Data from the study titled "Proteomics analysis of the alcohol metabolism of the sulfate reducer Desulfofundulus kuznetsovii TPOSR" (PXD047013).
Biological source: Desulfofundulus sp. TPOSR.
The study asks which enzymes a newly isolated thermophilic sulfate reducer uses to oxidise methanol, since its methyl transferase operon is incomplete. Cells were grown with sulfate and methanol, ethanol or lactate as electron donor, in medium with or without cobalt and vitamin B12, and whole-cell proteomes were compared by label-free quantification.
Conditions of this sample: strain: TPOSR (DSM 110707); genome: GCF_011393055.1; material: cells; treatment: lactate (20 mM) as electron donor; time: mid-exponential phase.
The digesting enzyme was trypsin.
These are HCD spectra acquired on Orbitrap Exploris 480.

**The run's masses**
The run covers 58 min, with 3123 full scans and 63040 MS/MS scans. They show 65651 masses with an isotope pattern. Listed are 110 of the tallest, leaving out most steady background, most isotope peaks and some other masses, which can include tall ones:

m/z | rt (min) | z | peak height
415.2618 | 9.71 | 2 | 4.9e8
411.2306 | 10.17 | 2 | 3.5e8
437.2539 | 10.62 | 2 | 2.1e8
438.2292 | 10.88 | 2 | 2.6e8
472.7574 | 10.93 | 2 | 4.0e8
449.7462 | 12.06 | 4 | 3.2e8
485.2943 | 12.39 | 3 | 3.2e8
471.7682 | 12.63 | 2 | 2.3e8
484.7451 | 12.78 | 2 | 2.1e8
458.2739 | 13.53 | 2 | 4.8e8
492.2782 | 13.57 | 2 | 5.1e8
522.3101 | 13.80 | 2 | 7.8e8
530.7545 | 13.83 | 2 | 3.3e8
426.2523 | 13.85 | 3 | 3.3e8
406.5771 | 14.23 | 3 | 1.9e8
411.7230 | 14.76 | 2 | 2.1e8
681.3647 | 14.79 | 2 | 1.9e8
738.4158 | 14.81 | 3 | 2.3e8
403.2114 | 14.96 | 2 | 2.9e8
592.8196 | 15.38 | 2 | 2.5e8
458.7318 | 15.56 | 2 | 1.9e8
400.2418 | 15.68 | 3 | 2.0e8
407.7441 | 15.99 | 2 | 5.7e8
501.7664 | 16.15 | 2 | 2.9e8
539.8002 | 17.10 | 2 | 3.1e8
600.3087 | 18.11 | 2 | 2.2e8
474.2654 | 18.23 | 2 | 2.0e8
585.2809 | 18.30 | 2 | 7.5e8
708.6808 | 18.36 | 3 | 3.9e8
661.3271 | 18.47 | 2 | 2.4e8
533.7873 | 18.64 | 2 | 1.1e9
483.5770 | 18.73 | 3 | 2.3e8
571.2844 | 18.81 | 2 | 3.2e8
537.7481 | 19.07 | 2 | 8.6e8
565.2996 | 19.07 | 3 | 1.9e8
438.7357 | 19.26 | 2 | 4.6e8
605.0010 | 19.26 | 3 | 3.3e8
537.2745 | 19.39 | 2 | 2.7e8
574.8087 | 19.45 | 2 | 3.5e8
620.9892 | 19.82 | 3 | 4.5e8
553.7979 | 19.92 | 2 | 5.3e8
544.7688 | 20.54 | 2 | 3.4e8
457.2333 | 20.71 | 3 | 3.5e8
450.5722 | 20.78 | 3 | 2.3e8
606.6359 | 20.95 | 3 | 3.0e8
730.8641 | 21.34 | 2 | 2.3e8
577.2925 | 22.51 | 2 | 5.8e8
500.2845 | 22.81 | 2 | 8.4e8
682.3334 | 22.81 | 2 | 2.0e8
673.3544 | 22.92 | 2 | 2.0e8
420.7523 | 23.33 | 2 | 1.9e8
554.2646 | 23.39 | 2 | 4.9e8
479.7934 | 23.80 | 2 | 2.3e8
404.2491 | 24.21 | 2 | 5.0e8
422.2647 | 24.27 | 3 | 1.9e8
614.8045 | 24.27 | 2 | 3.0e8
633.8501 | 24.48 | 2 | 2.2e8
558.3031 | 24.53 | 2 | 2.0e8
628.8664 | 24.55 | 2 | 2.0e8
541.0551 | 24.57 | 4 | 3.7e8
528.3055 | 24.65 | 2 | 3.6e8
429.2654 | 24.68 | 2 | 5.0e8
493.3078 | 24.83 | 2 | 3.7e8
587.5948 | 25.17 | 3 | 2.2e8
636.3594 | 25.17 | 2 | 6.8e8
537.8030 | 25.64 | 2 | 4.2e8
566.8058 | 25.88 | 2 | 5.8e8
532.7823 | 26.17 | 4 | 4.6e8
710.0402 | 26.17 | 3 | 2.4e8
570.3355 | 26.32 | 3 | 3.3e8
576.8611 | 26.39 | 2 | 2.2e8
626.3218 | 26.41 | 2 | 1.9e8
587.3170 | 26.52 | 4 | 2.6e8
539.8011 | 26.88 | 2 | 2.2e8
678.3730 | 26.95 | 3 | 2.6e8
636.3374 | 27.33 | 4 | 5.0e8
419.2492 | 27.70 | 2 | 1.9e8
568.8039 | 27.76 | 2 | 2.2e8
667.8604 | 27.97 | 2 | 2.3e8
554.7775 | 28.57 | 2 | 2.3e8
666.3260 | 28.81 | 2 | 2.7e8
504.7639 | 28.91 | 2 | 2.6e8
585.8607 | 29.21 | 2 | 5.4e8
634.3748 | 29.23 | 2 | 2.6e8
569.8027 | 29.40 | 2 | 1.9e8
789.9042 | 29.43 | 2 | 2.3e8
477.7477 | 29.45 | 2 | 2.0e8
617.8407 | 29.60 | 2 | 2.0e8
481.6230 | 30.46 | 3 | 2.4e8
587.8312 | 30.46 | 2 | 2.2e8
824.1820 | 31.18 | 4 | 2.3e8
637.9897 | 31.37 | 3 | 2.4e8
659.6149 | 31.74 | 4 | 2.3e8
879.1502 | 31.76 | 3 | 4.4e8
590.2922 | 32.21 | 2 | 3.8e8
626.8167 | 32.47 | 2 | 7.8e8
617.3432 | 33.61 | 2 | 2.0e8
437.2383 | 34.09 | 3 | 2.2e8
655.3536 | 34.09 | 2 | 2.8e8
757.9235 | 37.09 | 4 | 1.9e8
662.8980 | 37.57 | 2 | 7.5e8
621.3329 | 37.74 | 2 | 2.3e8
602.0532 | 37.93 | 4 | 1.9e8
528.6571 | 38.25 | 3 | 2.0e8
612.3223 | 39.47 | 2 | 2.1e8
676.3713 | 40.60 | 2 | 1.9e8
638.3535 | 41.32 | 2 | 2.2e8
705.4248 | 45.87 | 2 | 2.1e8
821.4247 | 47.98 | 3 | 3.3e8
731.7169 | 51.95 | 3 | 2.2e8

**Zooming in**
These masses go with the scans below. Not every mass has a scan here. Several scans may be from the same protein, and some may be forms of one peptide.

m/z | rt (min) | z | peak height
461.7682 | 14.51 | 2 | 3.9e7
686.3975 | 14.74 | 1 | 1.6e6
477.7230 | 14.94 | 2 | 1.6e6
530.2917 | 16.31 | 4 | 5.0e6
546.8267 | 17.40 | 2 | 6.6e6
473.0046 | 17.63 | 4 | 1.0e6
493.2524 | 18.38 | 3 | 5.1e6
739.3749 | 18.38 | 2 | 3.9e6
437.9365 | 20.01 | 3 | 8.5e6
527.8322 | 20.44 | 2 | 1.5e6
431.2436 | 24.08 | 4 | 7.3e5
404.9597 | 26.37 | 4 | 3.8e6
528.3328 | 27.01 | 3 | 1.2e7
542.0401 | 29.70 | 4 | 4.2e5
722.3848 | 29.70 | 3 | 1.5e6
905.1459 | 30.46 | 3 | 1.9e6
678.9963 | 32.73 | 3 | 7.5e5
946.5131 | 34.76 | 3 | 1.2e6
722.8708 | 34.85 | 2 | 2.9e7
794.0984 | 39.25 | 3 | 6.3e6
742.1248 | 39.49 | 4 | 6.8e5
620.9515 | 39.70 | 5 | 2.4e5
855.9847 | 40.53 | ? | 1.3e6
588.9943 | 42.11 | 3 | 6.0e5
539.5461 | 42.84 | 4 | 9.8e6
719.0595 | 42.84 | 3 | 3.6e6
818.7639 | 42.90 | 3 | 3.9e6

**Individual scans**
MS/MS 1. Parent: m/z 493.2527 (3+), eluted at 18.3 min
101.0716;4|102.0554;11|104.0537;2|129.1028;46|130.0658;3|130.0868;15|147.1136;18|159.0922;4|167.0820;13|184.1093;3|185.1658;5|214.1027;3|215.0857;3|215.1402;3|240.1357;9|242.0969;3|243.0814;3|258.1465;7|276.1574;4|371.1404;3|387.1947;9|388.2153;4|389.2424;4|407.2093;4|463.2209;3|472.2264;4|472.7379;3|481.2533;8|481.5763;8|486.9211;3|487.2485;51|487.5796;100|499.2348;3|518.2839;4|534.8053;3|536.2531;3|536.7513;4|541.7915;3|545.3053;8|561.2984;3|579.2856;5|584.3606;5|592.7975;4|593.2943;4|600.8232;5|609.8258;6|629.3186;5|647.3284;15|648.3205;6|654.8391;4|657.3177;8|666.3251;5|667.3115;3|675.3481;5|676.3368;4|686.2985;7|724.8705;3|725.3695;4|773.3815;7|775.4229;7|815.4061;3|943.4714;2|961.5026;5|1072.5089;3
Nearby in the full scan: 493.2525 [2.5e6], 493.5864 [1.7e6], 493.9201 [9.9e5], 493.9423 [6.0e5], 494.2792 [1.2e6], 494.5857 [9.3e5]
Assignment: QMEKWKEELEK
Probability correct: 99%
Runners-up: none
Matched peaks: a1+ (101.0716) | immonium E (102.0554) | immonium M (104.0537) | y1-H2O+ (129.1028) | y1-NH3+ (130.0868) | y1+ (147.1136) | immonium W (159.0922) | b2-H2O+ (242.0969) | b2-NH3+ (243.0814) | y2-H2O+ (258.1465) | y2+ (276.1574) | b3-H2O+ (371.1404) | y6++ (388.2153) | y3+ (389.2424) | b6-H2O++ (407.2093) | b7-NH3++ (472.2264) | y7-NH3++ (472.7379) | y7++ (481.2533) | precursor-H2O+++ (487.2485) | precursor-NH3+++ (487.5796) | b4-H2O+ (499.2348) | y4+ (518.2839) | b8-H2O++ (536.2531) | b8-NH3++ (536.7513) | y8++ (545.3053) | b9-H2O++ (592.7975) | b9-NH3++ (593.2943) | y9-H2O++ (600.8232) | y9++ (609.8258) | y5-H2O+ (629.3186) | y5+ (647.3284) | b10-H2O++ (657.3177) | b10++ (666.3251) | y10++ (675.3481) | b5-NH3+ (686.2985) | y6+ (775.4229) | y7+ (961.5026)

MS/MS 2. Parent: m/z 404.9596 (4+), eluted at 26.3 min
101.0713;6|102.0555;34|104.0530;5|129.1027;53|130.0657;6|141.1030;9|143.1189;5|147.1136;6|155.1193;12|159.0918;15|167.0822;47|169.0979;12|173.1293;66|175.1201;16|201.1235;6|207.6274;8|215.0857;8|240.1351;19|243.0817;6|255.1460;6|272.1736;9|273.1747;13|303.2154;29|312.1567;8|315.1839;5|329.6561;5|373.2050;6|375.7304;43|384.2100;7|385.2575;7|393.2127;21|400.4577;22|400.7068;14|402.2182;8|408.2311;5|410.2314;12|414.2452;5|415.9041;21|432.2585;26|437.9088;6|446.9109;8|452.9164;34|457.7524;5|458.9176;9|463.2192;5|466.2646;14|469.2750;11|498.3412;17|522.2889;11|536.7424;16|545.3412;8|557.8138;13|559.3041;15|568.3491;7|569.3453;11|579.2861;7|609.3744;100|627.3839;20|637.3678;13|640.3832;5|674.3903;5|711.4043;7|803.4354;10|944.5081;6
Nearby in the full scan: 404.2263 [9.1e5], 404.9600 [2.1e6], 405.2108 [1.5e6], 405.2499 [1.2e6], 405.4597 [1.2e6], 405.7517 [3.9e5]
Assignment: [Gln->pyro-Glu]-QMEKWKEELEKR
Probability correct: 99%
Runners-up: none
Matched peaks: immonium Q (101.0713) | immonium E (102.0555) | immonium M (104.0530) | immonium W (159.0918) | y1+ (175.1201) | y3-H2O++ (207.6274) | a2+ (215.0857) | b2+ (243.0817) | y4++ (273.1747) | y2+ (303.2154) | y8+++ (373.2050) | y6-H2O++ (393.2127) | precursor-H2O++++ (400.4577) | precursor-NH3++++ (400.7068) | y6++ (402.2182) | y3-H2O+ (414.2452) | y9+++ (415.9041) | y3+ (432.2585) | y7-NH3++ (457.7524) | y10+++ (458.9176) | b7-H2O++ (463.2192) | y7++ (466.2646) | b8++ (536.7424) | y4+ (545.3412) | y8++ (559.3041) | y5+ (674.3903) | y6+ (803.4354)

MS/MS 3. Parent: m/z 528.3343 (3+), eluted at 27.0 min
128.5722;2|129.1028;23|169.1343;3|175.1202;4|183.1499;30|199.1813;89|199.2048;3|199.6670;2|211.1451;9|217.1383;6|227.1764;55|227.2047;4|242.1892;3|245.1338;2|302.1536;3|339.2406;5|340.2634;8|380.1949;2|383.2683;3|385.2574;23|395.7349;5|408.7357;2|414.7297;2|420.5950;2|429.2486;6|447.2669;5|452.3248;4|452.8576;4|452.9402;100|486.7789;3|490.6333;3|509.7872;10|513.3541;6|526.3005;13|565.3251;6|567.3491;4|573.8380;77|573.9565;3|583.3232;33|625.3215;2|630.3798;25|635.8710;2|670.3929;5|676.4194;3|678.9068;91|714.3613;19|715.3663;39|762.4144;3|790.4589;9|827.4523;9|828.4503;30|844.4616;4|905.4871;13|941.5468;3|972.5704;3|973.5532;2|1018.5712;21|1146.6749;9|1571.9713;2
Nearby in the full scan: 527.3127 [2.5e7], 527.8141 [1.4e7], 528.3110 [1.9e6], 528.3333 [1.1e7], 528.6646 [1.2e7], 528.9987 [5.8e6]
Assignment: LIPIKLDNYKPLR
Probability correct: 90%
Runners-up: none
Matched peaks: y1+ (175.1202) | int(IP-CO) (183.1499) | a2+ (199.1813) | int(IP) (211.1451) | b2+ (227.1764) | int(IK) (242.1892) | int(PIK) (339.2406) | y3+ (385.2574) | y6++ (395.7349) | int(IPIK) (452.3248) | y11+++ (452.9402) | y12+++ (490.6333) | y8++ (509.7872) | y4+ (513.3541) | y9-NH3++ (565.3251) | int(PIKLD) (567.3491) | y9++ (573.8380) | y10++ (630.3798) | y11-NH3++ (670.3929) | y5+ (676.4194) | y11++ (678.9068) | y6+ (790.4589) | y7+ (905.4871) | y8+ (1018.5712) | y9+ (1146.6749)
Probable second peptide in the scan: LLIMGPPGAGK (2+, m/z 527.31): b3+ (340.2634) | y5+ (429.2486) | y6+ (526.3005) | y7+ (583.3232) | y8+ (714.3613) | y9+ (827.4523)

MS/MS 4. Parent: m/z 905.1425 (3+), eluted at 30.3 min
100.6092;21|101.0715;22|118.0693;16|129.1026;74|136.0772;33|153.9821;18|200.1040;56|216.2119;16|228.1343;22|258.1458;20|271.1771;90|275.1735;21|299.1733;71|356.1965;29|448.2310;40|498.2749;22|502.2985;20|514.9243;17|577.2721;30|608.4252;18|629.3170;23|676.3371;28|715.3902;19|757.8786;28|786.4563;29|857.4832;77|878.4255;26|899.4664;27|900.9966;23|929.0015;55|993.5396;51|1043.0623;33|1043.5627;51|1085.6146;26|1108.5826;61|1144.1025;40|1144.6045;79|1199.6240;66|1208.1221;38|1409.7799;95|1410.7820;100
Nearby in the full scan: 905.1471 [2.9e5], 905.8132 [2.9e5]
Assignment: AAGVQAMVEGPGHVPLDQVAANVQVQK
Probability correct: 99%
Runners-up: none
Matched peaks: immonium Q (101.0715) | y1-H2O+ (129.1026) | b3+ (200.1040) | int(VQ) (228.1343) | y2-NH3+ (258.1458) | a4+ (271.1771) | y2+ (275.1735) | b4+ (299.1733) | int(QVQ) (356.1965) | b6+ (498.2749) | y4+ (502.2985) | b7+ (629.3170) | b16++ (757.8786) | y7+ (786.4563) | y8+ (857.4832) | precursor-NH3+++ (899.4664) | y18++ (929.0015) | y19++ (993.5396) | y20++ (1043.0623) | y20++ isotope (1043.5627) | y21++ (1108.5826) | y22++ (1144.1025) | y22++ isotope (1144.6045) | y11+ (1199.6240) | y23++ (1208.1221) | y13+ (1409.7799) | y13+ isotope (1410.7820)

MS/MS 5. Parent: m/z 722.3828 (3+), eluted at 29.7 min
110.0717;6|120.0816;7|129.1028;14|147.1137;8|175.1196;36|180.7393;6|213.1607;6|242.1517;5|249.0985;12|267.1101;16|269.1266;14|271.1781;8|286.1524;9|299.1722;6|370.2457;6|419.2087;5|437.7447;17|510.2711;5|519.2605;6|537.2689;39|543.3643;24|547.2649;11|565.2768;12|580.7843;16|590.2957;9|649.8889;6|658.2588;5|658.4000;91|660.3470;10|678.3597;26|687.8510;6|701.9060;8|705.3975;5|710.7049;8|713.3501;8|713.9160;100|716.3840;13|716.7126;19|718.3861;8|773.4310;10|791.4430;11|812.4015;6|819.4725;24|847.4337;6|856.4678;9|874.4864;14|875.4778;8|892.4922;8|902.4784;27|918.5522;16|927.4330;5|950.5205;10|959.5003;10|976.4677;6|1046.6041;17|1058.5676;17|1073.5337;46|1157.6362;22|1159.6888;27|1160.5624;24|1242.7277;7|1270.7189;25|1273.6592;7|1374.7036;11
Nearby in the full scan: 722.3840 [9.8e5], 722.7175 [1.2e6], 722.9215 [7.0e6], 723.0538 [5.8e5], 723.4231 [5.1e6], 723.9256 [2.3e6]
Assignment: EHGLQIITLSPEEKAAWDK
Probability correct: 99%
Runners-up: none
Matched peaks: immonium H (110.0717) | y1-H2O+ (129.1028) | y1+ (147.1137) | b2-H2O+ (249.0985) | b2+ (267.1101) | int(KAA) (271.1781) | int(GLQ) (299.1722) | b4-H2O+ (419.2087) | b8-H2O++ (437.7447) | y4+ (519.2605) | y9++ (537.2689) | b5-H2O+ (547.2649) | b5+ (565.2768) | y10++ (580.7843) | y5+ (590.2957) | b6-H2O+ (660.3470) | b6+ (678.3597) | y12++ (687.8510) | precursor-H2O+++ (716.3840) | precursor-NH3+++ (716.7126) | y6+ (718.3861) | b7-H2O+ (773.4310) | b7+ (791.4430) | y7+ (847.4337) | b8-H2O+ (874.4864) | b8+ (892.4922) | y8+ (976.4677) | y9+ (1073.5337) | y10+ (1160.5624) | y11+ (1273.6592) | y12+ (1374.7036)
Probable second peptide in the scan: ERIQVFEGVVIR (2+, m/z 722.92): y1+ (175.1196) | b2+ (286.1524) | y5+ (543.3643) | y7+ (819.4725) | b7+ (902.4784) | b8+ (959.5003) | y9+ (1046.6041) | b9+ (1058.5676) | b10+ (1157.6362) | y10+ (1159.6888) | b11+ (1270.7189)

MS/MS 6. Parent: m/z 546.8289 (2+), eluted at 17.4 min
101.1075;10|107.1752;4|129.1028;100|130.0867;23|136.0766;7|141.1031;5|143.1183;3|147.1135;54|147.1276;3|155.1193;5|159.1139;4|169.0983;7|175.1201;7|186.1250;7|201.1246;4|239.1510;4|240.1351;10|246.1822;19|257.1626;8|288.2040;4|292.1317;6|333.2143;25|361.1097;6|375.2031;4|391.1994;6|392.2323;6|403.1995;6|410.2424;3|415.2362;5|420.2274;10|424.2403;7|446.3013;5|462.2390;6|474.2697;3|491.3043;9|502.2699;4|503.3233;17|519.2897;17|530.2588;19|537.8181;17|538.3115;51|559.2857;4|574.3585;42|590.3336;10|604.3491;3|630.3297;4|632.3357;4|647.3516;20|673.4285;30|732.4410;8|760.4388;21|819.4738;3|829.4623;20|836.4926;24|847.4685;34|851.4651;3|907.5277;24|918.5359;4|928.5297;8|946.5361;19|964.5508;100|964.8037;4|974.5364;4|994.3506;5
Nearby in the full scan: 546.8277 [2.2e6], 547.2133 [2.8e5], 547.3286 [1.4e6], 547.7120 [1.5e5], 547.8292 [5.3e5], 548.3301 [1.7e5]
Assignment: KGAYVAGISVK
Probability correct: 99%
Runners-up: none
Matched peaks: a1+ (101.1075) | y1-H2O+ (129.1028) | y1-NH3+ (130.0867) | immonium Y (136.0766) | y1+ (147.1135) | b2-NH3+ (169.0983) | b2+ (186.1250) | int(IS) (201.1246) | b3-H2O+ (239.1510) | b3-NH3+ (240.1351) | y2+ (246.1822) | b3+ (257.1626) | int(GAY) (292.1317) | y3+ (333.2143) | int(GAYV) (391.1994) | a4+ (392.2323) | b4-NH3+ (403.1995) | b9-H2O++ (415.2362) | b4+ (420.2274) | b9++ (424.2403) | y4+ (446.3013) | y10-NH3++ (474.2697) | b5-NH3+ (502.2699) | y5+ (503.3233) | b5+ (519.2897) | precursor-H2O++ (537.8181) | precursor-NH3++ (538.3115) | y6+ (574.3585) | b6+ (590.3336) | b7-NH3+ (630.3297) | b7+ (647.3516) | y7+ (673.4285) | a8+ (732.4410) | b8+ (760.4388) | y8-NH3+ (819.4738) | b9-H2O+ (829.4623) | y8+ (836.4926) | b9+ (847.4685) | y9+ (907.5277) | b10-H2O+ (928.5297) | b10+ (946.5361) | y10+ (964.5508)

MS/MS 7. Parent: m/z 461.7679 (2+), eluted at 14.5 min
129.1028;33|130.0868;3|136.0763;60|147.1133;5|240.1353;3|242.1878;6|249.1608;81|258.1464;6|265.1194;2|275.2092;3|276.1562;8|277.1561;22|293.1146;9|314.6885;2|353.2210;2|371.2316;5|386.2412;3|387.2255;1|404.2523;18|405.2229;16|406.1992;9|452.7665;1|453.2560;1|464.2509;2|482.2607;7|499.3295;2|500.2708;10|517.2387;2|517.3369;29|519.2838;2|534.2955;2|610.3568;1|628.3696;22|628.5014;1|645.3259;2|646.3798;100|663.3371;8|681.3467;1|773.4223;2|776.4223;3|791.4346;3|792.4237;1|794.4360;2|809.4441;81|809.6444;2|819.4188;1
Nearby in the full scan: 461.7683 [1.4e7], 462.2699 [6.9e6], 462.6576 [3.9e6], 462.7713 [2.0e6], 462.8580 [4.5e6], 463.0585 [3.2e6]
Assignment: LYELKEK
Probability correct: 99%
Runners-up: none
Matched peaks: y1-H2O+ (129.1028) | y1-NH3+ (130.0868) | immonium Y (136.0763) | y1+ (147.1133) | int(LK) (242.1878) | a2+ (249.1608) | y2-H2O+ (258.1464) | int(YE-CO) (265.1194) | y2+ (276.1562) | b2+ (277.1561) | int(YE) (293.1146) | y5-H2O++ (314.6885) | int(ELK-H2O) (353.2210) | int(ELK) (371.2316) | y3-H2O+ (386.2412) | y3-NH3+ (387.2255) | y3+ (404.2523) | y6++ (405.2229) | b3+ (406.1992) | precursor-H2O++ (452.7665) | precursor-NH3++ (453.2560) | y4-H2O+ (499.3295) | int(ELKE) (500.2708) | y4+ (517.3369) | b4+ (519.2838) | int(YELK) (534.2955) | y5-H2O+ (628.3696) | y5+ (646.3798) | b6+ (776.4223) | y6-H2O+ (791.4346) | y6-NH3+ (792.4237) | y6+ (809.4441)

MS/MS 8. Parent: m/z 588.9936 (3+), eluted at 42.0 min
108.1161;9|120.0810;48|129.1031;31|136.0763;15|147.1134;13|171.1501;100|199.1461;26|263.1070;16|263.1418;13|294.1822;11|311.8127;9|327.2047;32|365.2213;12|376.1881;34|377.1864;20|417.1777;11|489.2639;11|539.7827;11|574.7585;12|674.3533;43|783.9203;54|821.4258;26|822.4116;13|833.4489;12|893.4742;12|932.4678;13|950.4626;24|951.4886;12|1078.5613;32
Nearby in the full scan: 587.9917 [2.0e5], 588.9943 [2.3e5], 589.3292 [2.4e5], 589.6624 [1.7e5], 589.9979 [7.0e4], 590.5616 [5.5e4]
Assignment: VVFDLIKEFPPDAFK
Probability correct: 99%
Runners-up: none
Matched peaks: immonium F (120.0810) | y1-H2O+ (129.1031) | y1+ (147.1134) | a2+ (171.1501) | b2+ (199.1461) | y2+ (294.1822) | y3+ (365.2213) | int(FDL) (376.1881) | y9++ (539.7827) | y6+ (674.3533) | y13++ (783.9203) | y7+ (821.4258) | y14++ (833.4489) | y8-H2O+ (932.4678) | y8+ (950.4626) | y9+ (1078.5613)

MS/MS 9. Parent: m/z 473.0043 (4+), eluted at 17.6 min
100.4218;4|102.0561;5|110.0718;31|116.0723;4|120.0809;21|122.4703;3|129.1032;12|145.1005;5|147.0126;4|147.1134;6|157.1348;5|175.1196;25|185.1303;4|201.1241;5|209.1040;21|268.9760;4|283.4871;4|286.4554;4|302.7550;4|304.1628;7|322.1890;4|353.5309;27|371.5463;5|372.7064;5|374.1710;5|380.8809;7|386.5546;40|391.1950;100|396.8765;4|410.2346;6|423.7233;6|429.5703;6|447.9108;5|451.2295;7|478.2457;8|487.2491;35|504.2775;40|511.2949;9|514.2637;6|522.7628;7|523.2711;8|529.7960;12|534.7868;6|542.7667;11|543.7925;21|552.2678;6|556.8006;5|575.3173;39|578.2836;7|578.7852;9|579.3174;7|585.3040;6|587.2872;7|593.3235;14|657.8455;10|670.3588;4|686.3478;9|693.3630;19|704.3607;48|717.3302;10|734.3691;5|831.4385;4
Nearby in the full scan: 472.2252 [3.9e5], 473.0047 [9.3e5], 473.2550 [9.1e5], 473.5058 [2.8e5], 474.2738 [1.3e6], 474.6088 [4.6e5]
Assignment: HALEEHKQIVEAISER
Probability correct: 99%
Runners-up: none
Matched peaks: immonium E (102.0561) | immonium H (110.0718) | int(AL-CO) (157.1348) | y1+ (175.1196) | int(AL) (185.1303) | int(IS) (201.1241) | b2+ (209.1040) | y2+ (304.1628) | b3+ (322.1890) | y3-NH3+ (374.1710) | y3+ (391.1950) | b4+ (451.2295) | b8-H2O++ (478.2457) | b8++ (487.2491) | y4+ (504.2775) | y13+++ (523.2711) | b9-H2O++ (534.7868) | b9++ (543.7925) | y5+ (575.3173) | b10++ (593.3235) | b11++ (657.8455) | y6-H2O+ (686.3478) | b12++ (693.3630) | y6+ (704.3607) | b6+ (717.3302)

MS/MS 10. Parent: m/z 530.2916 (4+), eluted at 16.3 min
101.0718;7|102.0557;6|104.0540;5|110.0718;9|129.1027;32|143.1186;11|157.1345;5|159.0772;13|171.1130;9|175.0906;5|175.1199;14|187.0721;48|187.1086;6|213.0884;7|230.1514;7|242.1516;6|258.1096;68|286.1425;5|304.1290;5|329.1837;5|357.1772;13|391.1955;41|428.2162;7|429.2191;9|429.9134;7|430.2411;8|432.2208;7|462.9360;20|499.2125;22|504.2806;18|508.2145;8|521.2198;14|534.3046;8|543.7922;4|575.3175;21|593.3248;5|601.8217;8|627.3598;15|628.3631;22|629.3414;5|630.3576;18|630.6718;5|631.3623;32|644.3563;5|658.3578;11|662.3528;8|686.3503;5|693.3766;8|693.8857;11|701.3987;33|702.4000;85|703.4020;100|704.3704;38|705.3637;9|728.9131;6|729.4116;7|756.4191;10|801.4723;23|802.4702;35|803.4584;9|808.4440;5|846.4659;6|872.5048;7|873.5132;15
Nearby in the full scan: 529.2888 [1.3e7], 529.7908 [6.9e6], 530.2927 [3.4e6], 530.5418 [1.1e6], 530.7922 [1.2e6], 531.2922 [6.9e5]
Against scan 9, the neutral mass is about 229.15 Da heavier. The peaks in common include that scan's y1+, y3+, y4+ and y5+. Shifted by that mass, divided by the ion's charge: scan 9's b8++ to 601.8217 (b10++ here), b9++ to 658.3578 (b11++ here).
Assignment: TKHALEEHKQIVEAISER
Probability correct: 90%
Runners-up: none
Matched peaks: immonium Q (101.0718) | immonium E (102.0557) | immonium H (110.0718) | y1+ (175.1199) | b2+ (230.1514) | y3+ (391.1955) | y4+ (504.2806) | b5-NH3+ (534.3046) | y5+ (575.3175) | b10++ (601.8217) | b11++ (658.3578) | y6-H2O+ (686.3503)
Probable second peptide in the scan: DAAVAVVQER (2+, m/z 529.29): b2+ (187.0721) | b3+ (258.1096) | b4+ (357.1772) | b5+ (428.2162) | y3+ (432.2208) | y5+ (630.3576) | y6+ (701.3987)

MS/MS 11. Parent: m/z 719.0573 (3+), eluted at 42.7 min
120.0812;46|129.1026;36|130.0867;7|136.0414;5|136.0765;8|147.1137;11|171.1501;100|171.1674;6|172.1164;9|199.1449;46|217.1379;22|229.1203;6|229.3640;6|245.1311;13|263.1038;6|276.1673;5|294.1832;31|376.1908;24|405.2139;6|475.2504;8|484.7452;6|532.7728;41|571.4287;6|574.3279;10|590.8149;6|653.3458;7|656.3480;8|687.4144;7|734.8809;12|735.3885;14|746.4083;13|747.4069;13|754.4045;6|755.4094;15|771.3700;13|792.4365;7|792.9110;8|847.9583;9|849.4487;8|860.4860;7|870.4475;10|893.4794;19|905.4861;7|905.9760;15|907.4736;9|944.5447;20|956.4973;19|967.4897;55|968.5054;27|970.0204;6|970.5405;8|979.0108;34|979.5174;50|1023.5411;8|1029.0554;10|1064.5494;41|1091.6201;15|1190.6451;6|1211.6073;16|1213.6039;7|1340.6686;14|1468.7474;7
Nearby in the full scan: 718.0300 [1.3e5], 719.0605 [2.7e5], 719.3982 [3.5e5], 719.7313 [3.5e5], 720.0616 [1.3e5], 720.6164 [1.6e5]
Compared with scan 8, the neutral mass is about 390.19 Da heavier. Shared peaks include scan 8's b2+, y1+ and y2+. Moved by the same mass: scan 8's y3+ to 755.4094 (y6+ here), y6+ to 1064.5494 (y9+ here), y7+ to 1211.6073 (y10+ here), y8+ to 1340.6686 (y11+ here), y9+ to 1468.7474 (y12+ here).
Assignment: VVFDLIKEFPPDAFKDFK
Probability correct: 99%
Runners-up: none
Matched peaks: immonium F (120.0812) | y1-H2O+ (129.1026) | y1-NH3+ (130.0867) | y1+ (147.1137) | a2+ (171.1501) | b2+ (199.1449) | int(DL) (229.1203) | int(FP) (245.1311) | int(FD) (263.1038) | y2+ (294.1832) | int(FDL) (376.1908) | int(KEF) (405.2139) | y8-H2O++ (475.2504) | y9++ (532.7728) | b5+ (574.3279) | int(PPDAFK) (656.3480) | b6+ (687.4144) | y12++ (734.8809) | y12++ isotope (735.3885) | y6+ (755.4094) | y14++ (847.9583) | y7+ (870.4475) | y15++ (905.4861) | b8+ (944.5447) | y8+ (967.4897) | y16-H2O++ (970.0204) | y16++ (979.0108) | y16++ isotope (979.5174) | y9+ (1064.5494) | b9+ (1091.6201) | y10+ (1211.6073) | y11+ (1340.6686) | y12+ (1468.7474)

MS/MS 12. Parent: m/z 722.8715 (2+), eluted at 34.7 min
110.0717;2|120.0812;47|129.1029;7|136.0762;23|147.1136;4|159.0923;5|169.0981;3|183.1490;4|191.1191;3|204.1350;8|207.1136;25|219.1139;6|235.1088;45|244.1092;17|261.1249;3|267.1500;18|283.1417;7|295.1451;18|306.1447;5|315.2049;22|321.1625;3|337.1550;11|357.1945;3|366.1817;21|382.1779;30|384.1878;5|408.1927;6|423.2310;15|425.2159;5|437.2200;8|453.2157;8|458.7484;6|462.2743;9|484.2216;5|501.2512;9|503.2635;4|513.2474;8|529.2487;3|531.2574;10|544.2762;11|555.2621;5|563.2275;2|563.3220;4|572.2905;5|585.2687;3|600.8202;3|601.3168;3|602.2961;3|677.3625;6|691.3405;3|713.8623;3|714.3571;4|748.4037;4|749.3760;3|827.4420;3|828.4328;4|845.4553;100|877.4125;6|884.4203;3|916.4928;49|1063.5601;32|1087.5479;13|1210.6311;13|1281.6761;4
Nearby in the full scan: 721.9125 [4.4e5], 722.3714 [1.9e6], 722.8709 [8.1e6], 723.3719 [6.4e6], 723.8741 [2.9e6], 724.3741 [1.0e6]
Assignment: YAFFAPANTFPAK
Probability correct: 99%
Runners-up: none
Matched peaks: immonium F (120.0812) | y1-H2O+ (129.1029) | immonium Y (136.0762) | y1+ (147.1136) | int(AP) (169.0981) | int(AF-CO) (191.1191) | a2+ (207.1136) | int(AF) (219.1139) | b2+ (235.1088) | int(FF-CO) (267.1500) | int(PAN) (283.1417) | int(FF) (295.1451) | y3+ (315.2049) | int(AFF) (366.1817) | b3+ (382.1779) | int(PANT) (384.1878) | y8++ (423.2310) | int(AFFA) (437.2200) | y9++ (458.7484) | y4+ (462.2743) | a4+ (501.2512) | b4+ (529.2487) | int(PANTF) (531.2574) | y5+ (563.3220) | y6+ (677.3625) | precursor-H2O++ (713.8623) | precursor-NH3++ (714.3571) | y7+ (748.4037) | y8-H2O+ (827.4420) | y8-NH3+ (828.4328) | y8+ (845.4553) | y9+ (916.4928) | y10+ (1063.5601) | y11+ (1210.6311) | y12+ (1281.6761)

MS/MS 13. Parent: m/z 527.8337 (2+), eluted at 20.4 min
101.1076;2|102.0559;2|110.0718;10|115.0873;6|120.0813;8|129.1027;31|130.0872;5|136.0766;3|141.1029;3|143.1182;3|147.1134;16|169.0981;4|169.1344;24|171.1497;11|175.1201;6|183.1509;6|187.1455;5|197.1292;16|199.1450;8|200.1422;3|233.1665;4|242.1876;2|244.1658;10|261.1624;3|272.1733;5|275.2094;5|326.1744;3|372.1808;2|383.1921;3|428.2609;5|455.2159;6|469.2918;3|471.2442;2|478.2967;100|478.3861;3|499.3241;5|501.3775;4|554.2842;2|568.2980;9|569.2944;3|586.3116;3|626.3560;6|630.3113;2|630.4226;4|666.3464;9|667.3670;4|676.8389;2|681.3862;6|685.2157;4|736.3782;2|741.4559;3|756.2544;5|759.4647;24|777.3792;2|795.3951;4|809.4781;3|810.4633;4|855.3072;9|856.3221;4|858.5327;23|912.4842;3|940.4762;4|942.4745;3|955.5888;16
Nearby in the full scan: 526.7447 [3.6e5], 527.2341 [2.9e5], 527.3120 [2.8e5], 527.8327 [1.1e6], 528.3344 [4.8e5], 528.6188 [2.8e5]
Assignment: VPVEEILKK
Probability correct: 99%
Runners-up: none
Matched peaks: immonium K (101.1076) | immonium E (102.0559) | y1-H2O+ (129.1027) | y1-NH3+ (130.0872) | y1+ (147.1134) | a2+ (169.1344) | b2+ (197.1292) | int(LK) (242.1876) | y2+ (275.2094) | int(PVE) (326.1744) | int(EEI) (372.1808) | int(PVEE) (455.2159) | y8-H2O++ (469.2918) | int(VEEI) (471.2442) | y8++ (478.2967) | y4+ (501.3775) | b5+ (554.2842) | int(PVEEI) (568.2980) | y5+ (630.4226) | b6+ (667.3670) | int(PVEEIL) (681.3862) | y6-H2O+ (741.4559) | y6+ (759.4647) | y7+ (858.5327) | y8+ (955.5888)

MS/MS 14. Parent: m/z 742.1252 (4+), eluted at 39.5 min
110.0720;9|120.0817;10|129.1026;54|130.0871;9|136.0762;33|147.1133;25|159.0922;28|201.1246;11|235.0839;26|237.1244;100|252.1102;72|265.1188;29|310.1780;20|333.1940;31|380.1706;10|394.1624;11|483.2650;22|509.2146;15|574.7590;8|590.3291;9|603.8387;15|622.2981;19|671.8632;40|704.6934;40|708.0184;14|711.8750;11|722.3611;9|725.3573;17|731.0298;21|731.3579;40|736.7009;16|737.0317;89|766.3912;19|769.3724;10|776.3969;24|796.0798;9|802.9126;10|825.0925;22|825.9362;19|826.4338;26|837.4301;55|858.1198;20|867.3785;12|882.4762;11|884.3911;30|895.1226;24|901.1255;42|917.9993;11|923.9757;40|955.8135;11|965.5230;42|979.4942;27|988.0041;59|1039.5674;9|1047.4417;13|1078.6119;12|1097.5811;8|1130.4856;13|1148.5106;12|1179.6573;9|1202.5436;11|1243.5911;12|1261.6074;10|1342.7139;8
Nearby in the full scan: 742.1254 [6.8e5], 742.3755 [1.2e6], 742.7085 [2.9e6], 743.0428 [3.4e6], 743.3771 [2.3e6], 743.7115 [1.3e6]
Assignment: TYEVSGHDLEALVETDTRFHELIYK
Probability correct: 99%
Runners-up: none
Matched peaks: immonium H (110.0720) | immonium F (120.0817) | y1-H2O+ (129.1026) | y1-NH3+ (130.0871) | immonium Y (136.0762) | y1+ (147.1133) | a2+ (237.1244) | b2+ (265.1188) | y2+ (310.1780) | y5++ (333.1940) | b3+ (394.1624) | y9++ (603.8387) | y11++ (711.8750) | y12++ (776.3969) | y20+++ (796.0798) | y21+++ (825.0925) | y13++ (825.9362) | y13++ isotope (826.4338) | y22+++ (858.1198) | y14++ (882.4762) | y23+++ (901.1255) | y15++ (917.9993) | b11+ (1202.5436)

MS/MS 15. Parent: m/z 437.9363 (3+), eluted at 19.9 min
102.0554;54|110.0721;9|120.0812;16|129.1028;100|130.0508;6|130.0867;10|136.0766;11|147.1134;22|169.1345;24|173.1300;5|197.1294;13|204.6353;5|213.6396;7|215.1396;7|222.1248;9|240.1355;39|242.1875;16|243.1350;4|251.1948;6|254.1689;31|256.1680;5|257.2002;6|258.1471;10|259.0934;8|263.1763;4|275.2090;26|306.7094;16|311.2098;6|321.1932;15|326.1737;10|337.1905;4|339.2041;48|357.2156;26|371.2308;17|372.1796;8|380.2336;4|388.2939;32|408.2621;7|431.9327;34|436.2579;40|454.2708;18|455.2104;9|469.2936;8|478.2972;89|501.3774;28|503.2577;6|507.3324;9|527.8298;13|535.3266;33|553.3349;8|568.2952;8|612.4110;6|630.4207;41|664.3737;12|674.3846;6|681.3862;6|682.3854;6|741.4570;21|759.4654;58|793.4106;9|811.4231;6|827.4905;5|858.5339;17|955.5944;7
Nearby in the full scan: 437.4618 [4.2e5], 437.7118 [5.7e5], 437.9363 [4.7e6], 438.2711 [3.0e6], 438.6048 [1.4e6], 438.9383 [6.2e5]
Against scan 13, this peptide measures about 257.13 Da heavier. Shared peaks include scan 13's y1+, y2+, y4+, y5+, y6+, y7+, y8+ and y8++. Shifted by that mass: scan 13's b2+ to 454.2708 (b4+ here), b5+ to 811.4231 (b7+ here).
Assignment: EKVPVEEILKK
Probability correct: 99%
Runners-up: none
Matched peaks: a1+ (102.0554) | y1-H2O+ (129.1028) | y1-NH3+ (130.0867) | y1+ (147.1134) | int(VP-CO) (169.1345) | int(VP) (197.1294) | int(EI-CO) (215.1396) | b2-H2O+ (240.1355) | int(LK) (242.1875) | int(EI) (243.1350) | y4++ (251.1948) | y2-H2O+ (257.2002) | b2+ (258.1471) | int(EE) (259.0934) | y2+ (275.2090) | y5-H2O++ (306.7094) | int(PVE) (326.1737) | b3-H2O+ (339.2041) | b3+ (357.2156) | y6-H2O++ (371.2308) | int(EEI) (372.1796) | y6++ (380.2336) | y3+ (388.2939) | precursor-H2O+++ (431.9327) | b4-H2O+ (436.2579) | b4+ (454.2708) | y8-H2O++ (469.2936) | y8++ (478.2972) | y4+ (501.3774) | y9++ (527.8298) | b5-H2O+ (535.3266) | b5+ (553.3349) | y5-H2O+ (612.4110) | y5+ (630.4207) | b6-H2O+ (664.3737) | int(PVEEIL) (681.3862) | b6+ (682.3854) | y6-H2O+ (741.4570) | y6+ (759.4654) | b7-H2O+ (793.4106) | b7+ (811.4231) | y7+ (858.5339) | y8+ (955.5944)

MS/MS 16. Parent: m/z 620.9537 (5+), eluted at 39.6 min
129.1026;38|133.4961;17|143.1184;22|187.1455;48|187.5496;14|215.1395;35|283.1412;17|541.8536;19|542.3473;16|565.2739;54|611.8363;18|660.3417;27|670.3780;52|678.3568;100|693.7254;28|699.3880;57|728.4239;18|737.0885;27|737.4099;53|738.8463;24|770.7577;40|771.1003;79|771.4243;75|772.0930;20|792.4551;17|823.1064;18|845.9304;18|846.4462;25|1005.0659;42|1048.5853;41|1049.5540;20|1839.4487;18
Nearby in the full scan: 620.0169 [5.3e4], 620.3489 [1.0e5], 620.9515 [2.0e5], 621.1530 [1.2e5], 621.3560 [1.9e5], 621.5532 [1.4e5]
Against scan 5, the neutral mass is about 935.61 Da heavier. Shared peaks include scan 5's b5+ and b6+. Shifted by that mass, divided by the ion's charge: scan 5's y9++ to 1005.0659 (y17++ here), y10++ to 1048.5853 (y18++ here).
Assignment: EHGLQIITLSPEEKAAWDKILKPIQDK
Probability correct: 90%
Runners-up: none
Matched peaks: y1-H2O+ (129.1026) | int(IT-CO) (187.1455) | int(IT) (215.1395) | b5++ (283.1412) | y9++ (541.8536) | b5+ (565.2739) | b6-H2O+ (660.3417) | y17+++ (670.3780) | b6+ (678.3568) | y18+++ (699.3880) | y6+ (728.4239) | y19+++ (737.0885) | y20+++ (770.7577) | y17++ (1005.0659) | y18++ (1048.5853)

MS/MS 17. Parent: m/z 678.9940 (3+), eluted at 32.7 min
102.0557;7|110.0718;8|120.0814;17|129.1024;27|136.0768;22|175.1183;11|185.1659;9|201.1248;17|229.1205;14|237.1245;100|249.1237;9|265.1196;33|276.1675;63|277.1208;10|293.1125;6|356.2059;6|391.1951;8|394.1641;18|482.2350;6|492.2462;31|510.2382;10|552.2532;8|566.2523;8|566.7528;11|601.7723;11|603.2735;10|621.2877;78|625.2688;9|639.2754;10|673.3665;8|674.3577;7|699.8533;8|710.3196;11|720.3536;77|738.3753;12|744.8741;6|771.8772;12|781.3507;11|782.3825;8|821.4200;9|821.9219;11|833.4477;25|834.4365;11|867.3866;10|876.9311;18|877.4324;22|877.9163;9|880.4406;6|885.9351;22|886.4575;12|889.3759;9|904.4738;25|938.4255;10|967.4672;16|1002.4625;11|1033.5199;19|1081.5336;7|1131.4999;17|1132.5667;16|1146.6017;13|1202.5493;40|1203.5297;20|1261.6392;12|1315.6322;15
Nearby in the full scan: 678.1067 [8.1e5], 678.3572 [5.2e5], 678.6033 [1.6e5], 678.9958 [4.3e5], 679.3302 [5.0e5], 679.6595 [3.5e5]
Compared with scan 14, the neutral mass is about 930.51 Da lighter. Shared peaks include scan 14's b2+, b3+ and b11+.
Assignment: TYEVSGHDLEALVETDTR
Probability correct: 99%
Runners-up: none
Matched peaks: immonium E (102.0557) | immonium H (110.0718) | immonium Y (136.0768) | y1+ (175.1183) | int(EV-CO) (201.1248) | int(EV) (229.1205) | a2+ (237.1245) | b2+ (265.1196) | y2+ (276.1675) | int(YE) (293.1125) | y3+ (391.1951) | b3+ (394.1641) | y4+ (492.2462) | b10++ (566.2523) | b10++ isotope (566.7528) | b11++ (601.7723) | y5-H2O+ (603.2735) | y5+ (621.2877) | y12++ (699.8533) | y6+ (720.3536) | y14++ (771.8772) | y15++ (821.4200) | y15++ isotope (821.9219) | y7+ (833.4477) | y16-H2O++ (876.9311) | y16-NH3++ (877.4324) | y16++ (885.9351) | y8-H2O+ (886.4575) | b8+ (889.3759) | y8+ (904.4738) | y17++ (967.4672) | b9+ (1002.4625) | y9+ (1033.5199) | b10+ (1131.4999) | y10+ (1146.6017) | b11+ (1202.5493) | y11+ (1261.6392) | b12+ (1315.6322)

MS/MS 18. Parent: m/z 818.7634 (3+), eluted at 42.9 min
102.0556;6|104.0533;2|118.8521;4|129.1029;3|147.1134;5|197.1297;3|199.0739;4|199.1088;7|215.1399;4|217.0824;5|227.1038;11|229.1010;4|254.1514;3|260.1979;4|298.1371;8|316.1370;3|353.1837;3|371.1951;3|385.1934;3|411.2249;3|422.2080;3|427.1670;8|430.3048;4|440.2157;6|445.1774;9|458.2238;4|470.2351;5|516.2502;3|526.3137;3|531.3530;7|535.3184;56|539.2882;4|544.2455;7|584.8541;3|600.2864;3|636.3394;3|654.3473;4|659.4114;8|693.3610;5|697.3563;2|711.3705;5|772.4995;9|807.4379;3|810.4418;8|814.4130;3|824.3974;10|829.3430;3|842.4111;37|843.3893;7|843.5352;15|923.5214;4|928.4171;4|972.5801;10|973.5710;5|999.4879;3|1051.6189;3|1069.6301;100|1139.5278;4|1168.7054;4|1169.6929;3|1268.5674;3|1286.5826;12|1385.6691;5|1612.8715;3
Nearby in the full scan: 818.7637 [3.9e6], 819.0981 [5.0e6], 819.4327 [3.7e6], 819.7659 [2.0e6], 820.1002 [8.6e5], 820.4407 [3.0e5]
Assignment: ELGASPVGMPMSEVPEALQTGIIK
Probability correct: 99%
Runners-up: none
Matched peaks: a1+ (102.0556) | immonium M (104.0533) | y1-H2O+ (129.1029) | y1+ (147.1134) | int(PV) (197.1297) | int(SE-H2O) (199.0739) | int(PE-CO) (199.1088) | a2+ (215.1399) | int(SE) (217.0824) | int(PE) (227.1038) | int(MP) (229.1010) | int(PVG) (254.1514) | y2+ (260.1979) | int(PMS) (316.1370) | b4-H2O+ (353.1837) | b4+ (371.1951) | int(PVGM) (385.1934) | int(PEAL) (411.2249) | y4+ (430.3048) | b5-H2O+ (440.2157) | int(PMSE) (445.1774) | b5+ (458.2238) | y10-H2O++ (526.3137) | y5+ (531.3530) | y10++ (535.3184) | int(PEALQ) (539.2882) | int(PMSEV) (544.2455) | y11++ (584.8541) | b7-H2O+ (636.3394) | b7+ (654.3473) | y6+ (659.4114) | b8-H2O+ (693.3610) | b8+ (711.3705) | y7+ (772.4995) | a9+ (814.4130) | b9-H2O+ (824.3974) | b9+ (842.4111) | y8+ (843.5352) | y9+ (972.5801) | y10-H2O+ (1051.6189) | y10+ (1069.6301) | b12-H2O+ (1139.5278) | y11+ (1168.7054) | b13-H2O+ (1268.5674) | b13+ (1286.5826) | y15+ (1612.8715)

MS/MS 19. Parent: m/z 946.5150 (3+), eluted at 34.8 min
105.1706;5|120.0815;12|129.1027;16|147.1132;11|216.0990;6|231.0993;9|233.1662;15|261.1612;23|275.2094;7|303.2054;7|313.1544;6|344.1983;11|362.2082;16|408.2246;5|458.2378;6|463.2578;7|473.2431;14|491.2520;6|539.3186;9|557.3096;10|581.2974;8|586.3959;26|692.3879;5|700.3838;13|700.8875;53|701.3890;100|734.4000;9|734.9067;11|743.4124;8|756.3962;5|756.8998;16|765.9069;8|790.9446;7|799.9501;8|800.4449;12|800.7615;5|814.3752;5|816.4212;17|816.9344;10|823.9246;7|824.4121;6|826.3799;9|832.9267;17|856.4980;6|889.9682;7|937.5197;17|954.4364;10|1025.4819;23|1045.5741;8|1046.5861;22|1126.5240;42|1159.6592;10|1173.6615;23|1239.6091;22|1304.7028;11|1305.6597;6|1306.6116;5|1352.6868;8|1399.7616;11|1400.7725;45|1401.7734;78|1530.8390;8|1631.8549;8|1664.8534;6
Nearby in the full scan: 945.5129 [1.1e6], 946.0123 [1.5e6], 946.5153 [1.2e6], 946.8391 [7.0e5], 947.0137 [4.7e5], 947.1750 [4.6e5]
Assignment: TNNKVKVELFPGGTLLTAQNMYDGVK
Probability correct: 90%
Runners-up: none
Matched peaks: immonium F (120.0815) | y1-H2O+ (129.1027) | y1+ (147.1132) | b2+ (216.0990) | y3+ (303.2054) | int(PGGT) (313.1544) | b4+ (458.2378) | int(PGGTLL) (539.3186) | b5+ (557.3096) | y5+ (581.2974) | b14-H2O++ (734.4000) | b14-NH3++ (734.9067) | b14++ (743.4124) | b15-H2O++ (790.9446) | b15++ (799.9501) | b15++ isotope (800.4449) | y16-H2O++ (823.9246) | y16-NH3++ (824.4121) | y7+ (826.3799) | y16++ (832.9267) | b16++ (856.4980) | y8+ (954.4364) | y9+ (1025.4819) | y10+ (1126.5240) | b10+ (1173.6615) | y11+ (1239.6091) | y12+ (1352.6868) | y16+ (1664.8534)

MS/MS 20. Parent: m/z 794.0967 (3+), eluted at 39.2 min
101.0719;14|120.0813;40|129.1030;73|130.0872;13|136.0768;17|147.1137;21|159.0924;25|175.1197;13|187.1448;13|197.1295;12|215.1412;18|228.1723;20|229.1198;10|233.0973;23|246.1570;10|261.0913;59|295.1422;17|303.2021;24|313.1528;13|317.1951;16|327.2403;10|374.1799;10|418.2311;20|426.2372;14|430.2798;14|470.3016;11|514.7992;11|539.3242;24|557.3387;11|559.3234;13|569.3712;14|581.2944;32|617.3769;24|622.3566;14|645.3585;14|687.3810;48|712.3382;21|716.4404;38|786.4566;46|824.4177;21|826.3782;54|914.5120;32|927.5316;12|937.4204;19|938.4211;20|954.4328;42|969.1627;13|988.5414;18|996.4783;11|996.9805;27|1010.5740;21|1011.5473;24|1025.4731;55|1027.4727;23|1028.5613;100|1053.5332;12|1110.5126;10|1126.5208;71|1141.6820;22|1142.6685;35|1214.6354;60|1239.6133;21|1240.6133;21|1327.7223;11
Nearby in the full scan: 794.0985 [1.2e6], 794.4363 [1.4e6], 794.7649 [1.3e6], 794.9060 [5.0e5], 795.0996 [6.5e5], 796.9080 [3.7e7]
Against scan 19, this peptide measures about 457.25 Da lighter. The peaks in common include scan 19's y1+, y3+, y5+, y7+, y8+, y9+, y10+ and y11+.
Assignment: VKVELFPGGTLLTAQNMYDGVK
Probability correct: 99%
Runners-up: none
Matched peaks: immonium Q (101.0719) | immonium F (120.0813) | y1-H2O+ (129.1030) | y1-NH3+ (130.0872) | immonium Y (136.0768) | y1+ (147.1137) | int(TL-CO) (187.1448) | int(TL-H2O) (197.1295) | int(TL) (215.1412) | b2+ (228.1723) | int(VE) (229.1198) | y3+ (303.2021) | int(PGGT) (313.1528) | b3+ (327.2403) | y4+ (418.2311) | int(PGGTL) (426.2372) | int(KVEL) (470.3016) | b10++ (514.7992) | int(PGGTLL) (539.3242) | b5+ (569.3712) | y5+ (581.2944) | y6+ (712.3382) | b6+ (716.4404) | y16-NH3++ (824.4177) | y7+ (826.3782) | b9+ (927.5316) | y8-NH3+ (937.4204) | y8-NH3+ isotope (938.4211) | y8+ (954.4328) | b10-H2O+ (1010.5740) | b10-NH3+ (1011.5473) | y9+ (1025.4731) | b10+ (1028.5613) | y10+ (1126.5208) | b11+ (1141.6820) | y11+ (1239.6133) | y11+ isotope (1240.6133)

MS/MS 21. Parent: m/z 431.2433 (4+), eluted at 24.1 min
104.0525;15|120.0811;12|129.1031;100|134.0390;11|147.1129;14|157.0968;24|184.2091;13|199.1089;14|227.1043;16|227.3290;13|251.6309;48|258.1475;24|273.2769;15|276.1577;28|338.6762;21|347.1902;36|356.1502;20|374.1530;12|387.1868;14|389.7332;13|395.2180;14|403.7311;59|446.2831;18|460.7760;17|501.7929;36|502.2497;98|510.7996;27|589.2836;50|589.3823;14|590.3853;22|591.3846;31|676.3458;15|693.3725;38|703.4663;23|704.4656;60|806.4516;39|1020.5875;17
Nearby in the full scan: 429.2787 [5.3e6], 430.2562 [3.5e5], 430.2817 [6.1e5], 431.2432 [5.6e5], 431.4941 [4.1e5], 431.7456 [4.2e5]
Assignment: KEHGLQIITLSPEEK
Probability correct: 99%
Runners-up: none
Matched peaks: y1-H2O+ (129.1031) | y1+ (147.1129) | int(PE-CO) (199.1089) | int(PE) (227.1043) | y4++ (251.6309) | b2+ (258.1475) | y2+ (276.1577) | b6-NH3++ (338.6762) | b6++ (347.1902) | y3-H2O+ (387.1868) | b7-NH3++ (395.2180) | b7++ (403.7311) | b9-H2O++ (501.7929) | y4+ (502.2497) | b9++ (510.7996) | y5+ (589.2836) | b6-NH3+ (676.3458) | b6+ (693.3725) | b7+ (806.4516) | b9+ (1020.5875)

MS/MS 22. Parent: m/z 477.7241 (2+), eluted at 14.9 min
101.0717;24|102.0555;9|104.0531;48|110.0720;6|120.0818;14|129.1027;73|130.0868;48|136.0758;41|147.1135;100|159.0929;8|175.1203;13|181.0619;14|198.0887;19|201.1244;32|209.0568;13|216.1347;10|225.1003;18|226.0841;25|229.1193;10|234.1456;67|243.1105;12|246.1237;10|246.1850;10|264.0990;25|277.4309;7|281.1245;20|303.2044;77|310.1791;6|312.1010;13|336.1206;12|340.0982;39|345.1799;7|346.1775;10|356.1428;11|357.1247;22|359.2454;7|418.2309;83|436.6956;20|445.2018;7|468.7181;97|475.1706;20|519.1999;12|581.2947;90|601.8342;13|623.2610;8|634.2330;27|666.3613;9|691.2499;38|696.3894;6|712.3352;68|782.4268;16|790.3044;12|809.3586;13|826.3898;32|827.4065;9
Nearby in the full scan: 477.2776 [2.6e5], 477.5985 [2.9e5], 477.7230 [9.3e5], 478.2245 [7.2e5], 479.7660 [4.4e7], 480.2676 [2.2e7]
Against scan 20, the neutral mass is about 1425.83 Da lighter. Recurring here: scan 20's y1+, y3+, y4+, y5+, y6+ and y7+.
Assignment: QNMYDGVK
Probability correct: 99%
Runners-up: none
Matched peaks: a1+ (101.0717) | immonium M (104.0531) | y1-H2O+ (129.1027) | y1-NH3+ (130.0868) | immonium Y (136.0758) | y1+ (147.1135) | b2-H2O+ (225.1003) | b2-NH3+ (226.0841) | b2+ (243.1105) | y2+ (246.1850) | y3+ (303.2044) | int(YDG) (336.1206) | b3-H2O+ (356.1428) | b3-NH3+ (357.1247) | y4+ (418.2309) | precursor-H2O++ (468.7181) | b4-H2O+ (519.1999) | y5+ (581.2947) | b5-H2O+ (634.2330) | b6-H2O+ (691.2499) | y6+ (712.3352) | y7-NH3+ (809.3586) | y7+ (826.3898)

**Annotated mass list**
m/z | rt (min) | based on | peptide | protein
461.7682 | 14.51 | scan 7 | LYELKEK | TRAP-type C4-dicarboxylate transport system, substrate-binding protein (A0A1M6APT6)
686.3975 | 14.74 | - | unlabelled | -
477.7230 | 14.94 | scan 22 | QNMYDGVK | TRAP-type C4-dicarboxylate transport system, substrate-binding protein (A0A1M6APT6)
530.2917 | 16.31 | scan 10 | TKHALEEHKQIVEAISER | DNA-binding transcriptional regulator, GntR family (A0A1M6CUF7)
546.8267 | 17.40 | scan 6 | KGAYVAGISVK | DNA-binding transcriptional regulator, GntR family (A0A1M6CUF7)
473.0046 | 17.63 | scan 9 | HALEEHKQIVEAISER | DNA-binding transcriptional regulator, GntR family (A0A1M6CUF7)
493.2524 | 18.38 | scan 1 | QMEKWKEELEK | TRAP-type C4-dicarboxylate transport system, substrate-binding protein (A0A1M6APT6)
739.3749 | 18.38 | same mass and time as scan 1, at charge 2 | QMEKWKEELEK | TRAP-type C4-dicarboxylate transport system, substrate-binding protein (A0A1M6APT6)
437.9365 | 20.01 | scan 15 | EKVPVEEILKK | thiC
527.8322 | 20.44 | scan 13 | VPVEEILKK | thiC
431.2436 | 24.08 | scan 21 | KEHGLQIITLSPEEK | TRAP-type C4-dicarboxylate transport system, substrate-binding protein (A0A1M6APT6)
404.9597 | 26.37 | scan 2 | [Gln->pyro-Glu]-QMEKWKEELEKR | TRAP-type C4-dicarboxylate transport system, substrate-binding protein (A0A1M6APT6)
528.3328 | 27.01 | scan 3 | LIPIKLDNYKPLR | DNA-binding transcriptional regulator, GntR family (A0A1M6CUF7)
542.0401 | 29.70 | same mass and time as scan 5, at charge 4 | EHGLQIITLSPEEKAAWDK | TRAP-type C4-dicarboxylate transport system, substrate-binding protein (A0A1M6APT6)
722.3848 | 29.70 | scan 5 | EHGLQIITLSPEEKAAWDK | TRAP-type C4-dicarboxylate transport system, substrate-binding protein (A0A1M6APT6)
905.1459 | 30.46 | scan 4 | AAGVQAMVEGPGHVPLDQVAANVQVQK | thiC
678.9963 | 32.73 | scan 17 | TYEVSGHDLEALVETDTR | DNA-binding transcriptional regulator, GntR family (A0A1M6CUF7)
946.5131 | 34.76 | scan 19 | TNNKVKVELFPGGTLLTAQNMYDGVK | TRAP-type C4-dicarboxylate transport system, substrate-binding protein (A0A1M6APT6)
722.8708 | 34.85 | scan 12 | YAFFAPANTFPAK | TRAP-type C4-dicarboxylate transport system, substrate-binding protein (A0A1M6APT6)
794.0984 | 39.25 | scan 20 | VKVELFPGGTLLTAQNMYDGVK | TRAP-type C4-dicarboxylate transport system, substrate-binding protein (A0A1M6APT6)
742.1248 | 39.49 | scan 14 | TYEVSGHDLEALVETDTRFHELIYK | DNA-binding transcriptional regulator, GntR family (A0A1M6CUF7)
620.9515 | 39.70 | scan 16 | EHGLQIITLSPEEKAAWDKILKPIQDK | TRAP-type C4-dicarboxylate transport system, substrate-binding protein (A0A1M6APT6)
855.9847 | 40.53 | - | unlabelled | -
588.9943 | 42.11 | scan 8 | VVFDLIKEFPPDAFK | TRAP-type C4-dicarboxylate transport system, substrate-binding protein (A0A1M6APT6)
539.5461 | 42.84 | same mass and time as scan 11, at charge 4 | VVFDLIKEFPPDAFKDFK | TRAP-type C4-dicarboxylate transport system, substrate-binding protein (A0A1M6APT6)
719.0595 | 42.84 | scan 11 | VVFDLIKEFPPDAFKDFK | TRAP-type C4-dicarboxylate transport system, substrate-binding protein (A0A1M6APT6)
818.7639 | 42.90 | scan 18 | ELGASPVGMPMSEVPEALQTGIIK | TRAP-type C4-dicarboxylate transport system, substrate-binding protein (A0A1M6APT6)

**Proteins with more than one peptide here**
- Scans 1, 2, 5, 7, 8, 11, 12, 16, 18, 19, 20, 21 and 22: 13 peptides of TRAP-type C4-dicarboxylate transport system, substrate-binding protein (SAMN02745219_00230, A0A1M6APT6, Desulfofundulus thermosubterraneus). These scans cover residues 47-97, 136-153, 194-217, 296-323 and 342-348 of its 352 residues.
- Scans 3, 6, 9, 10, 14 and 17: 6 peptides of DNA-binding transcriptional regulator, GntR family (SAMN02745219_00758, A0A1M6CUF7, Desulfofundulus thermosubterraneus). These scans cover residues 6-18, 75-85, 124-148 and 180-197 of its 226 residues.
- Scans 4, 13 and 15: 3 peptides of Phosphomethylpyrimidine synthase (thiC, A0A1M6JLY2, Desulfofundulus thermosubterraneus). These scans cover residues 23-33 and 257-283 of its 433 residues.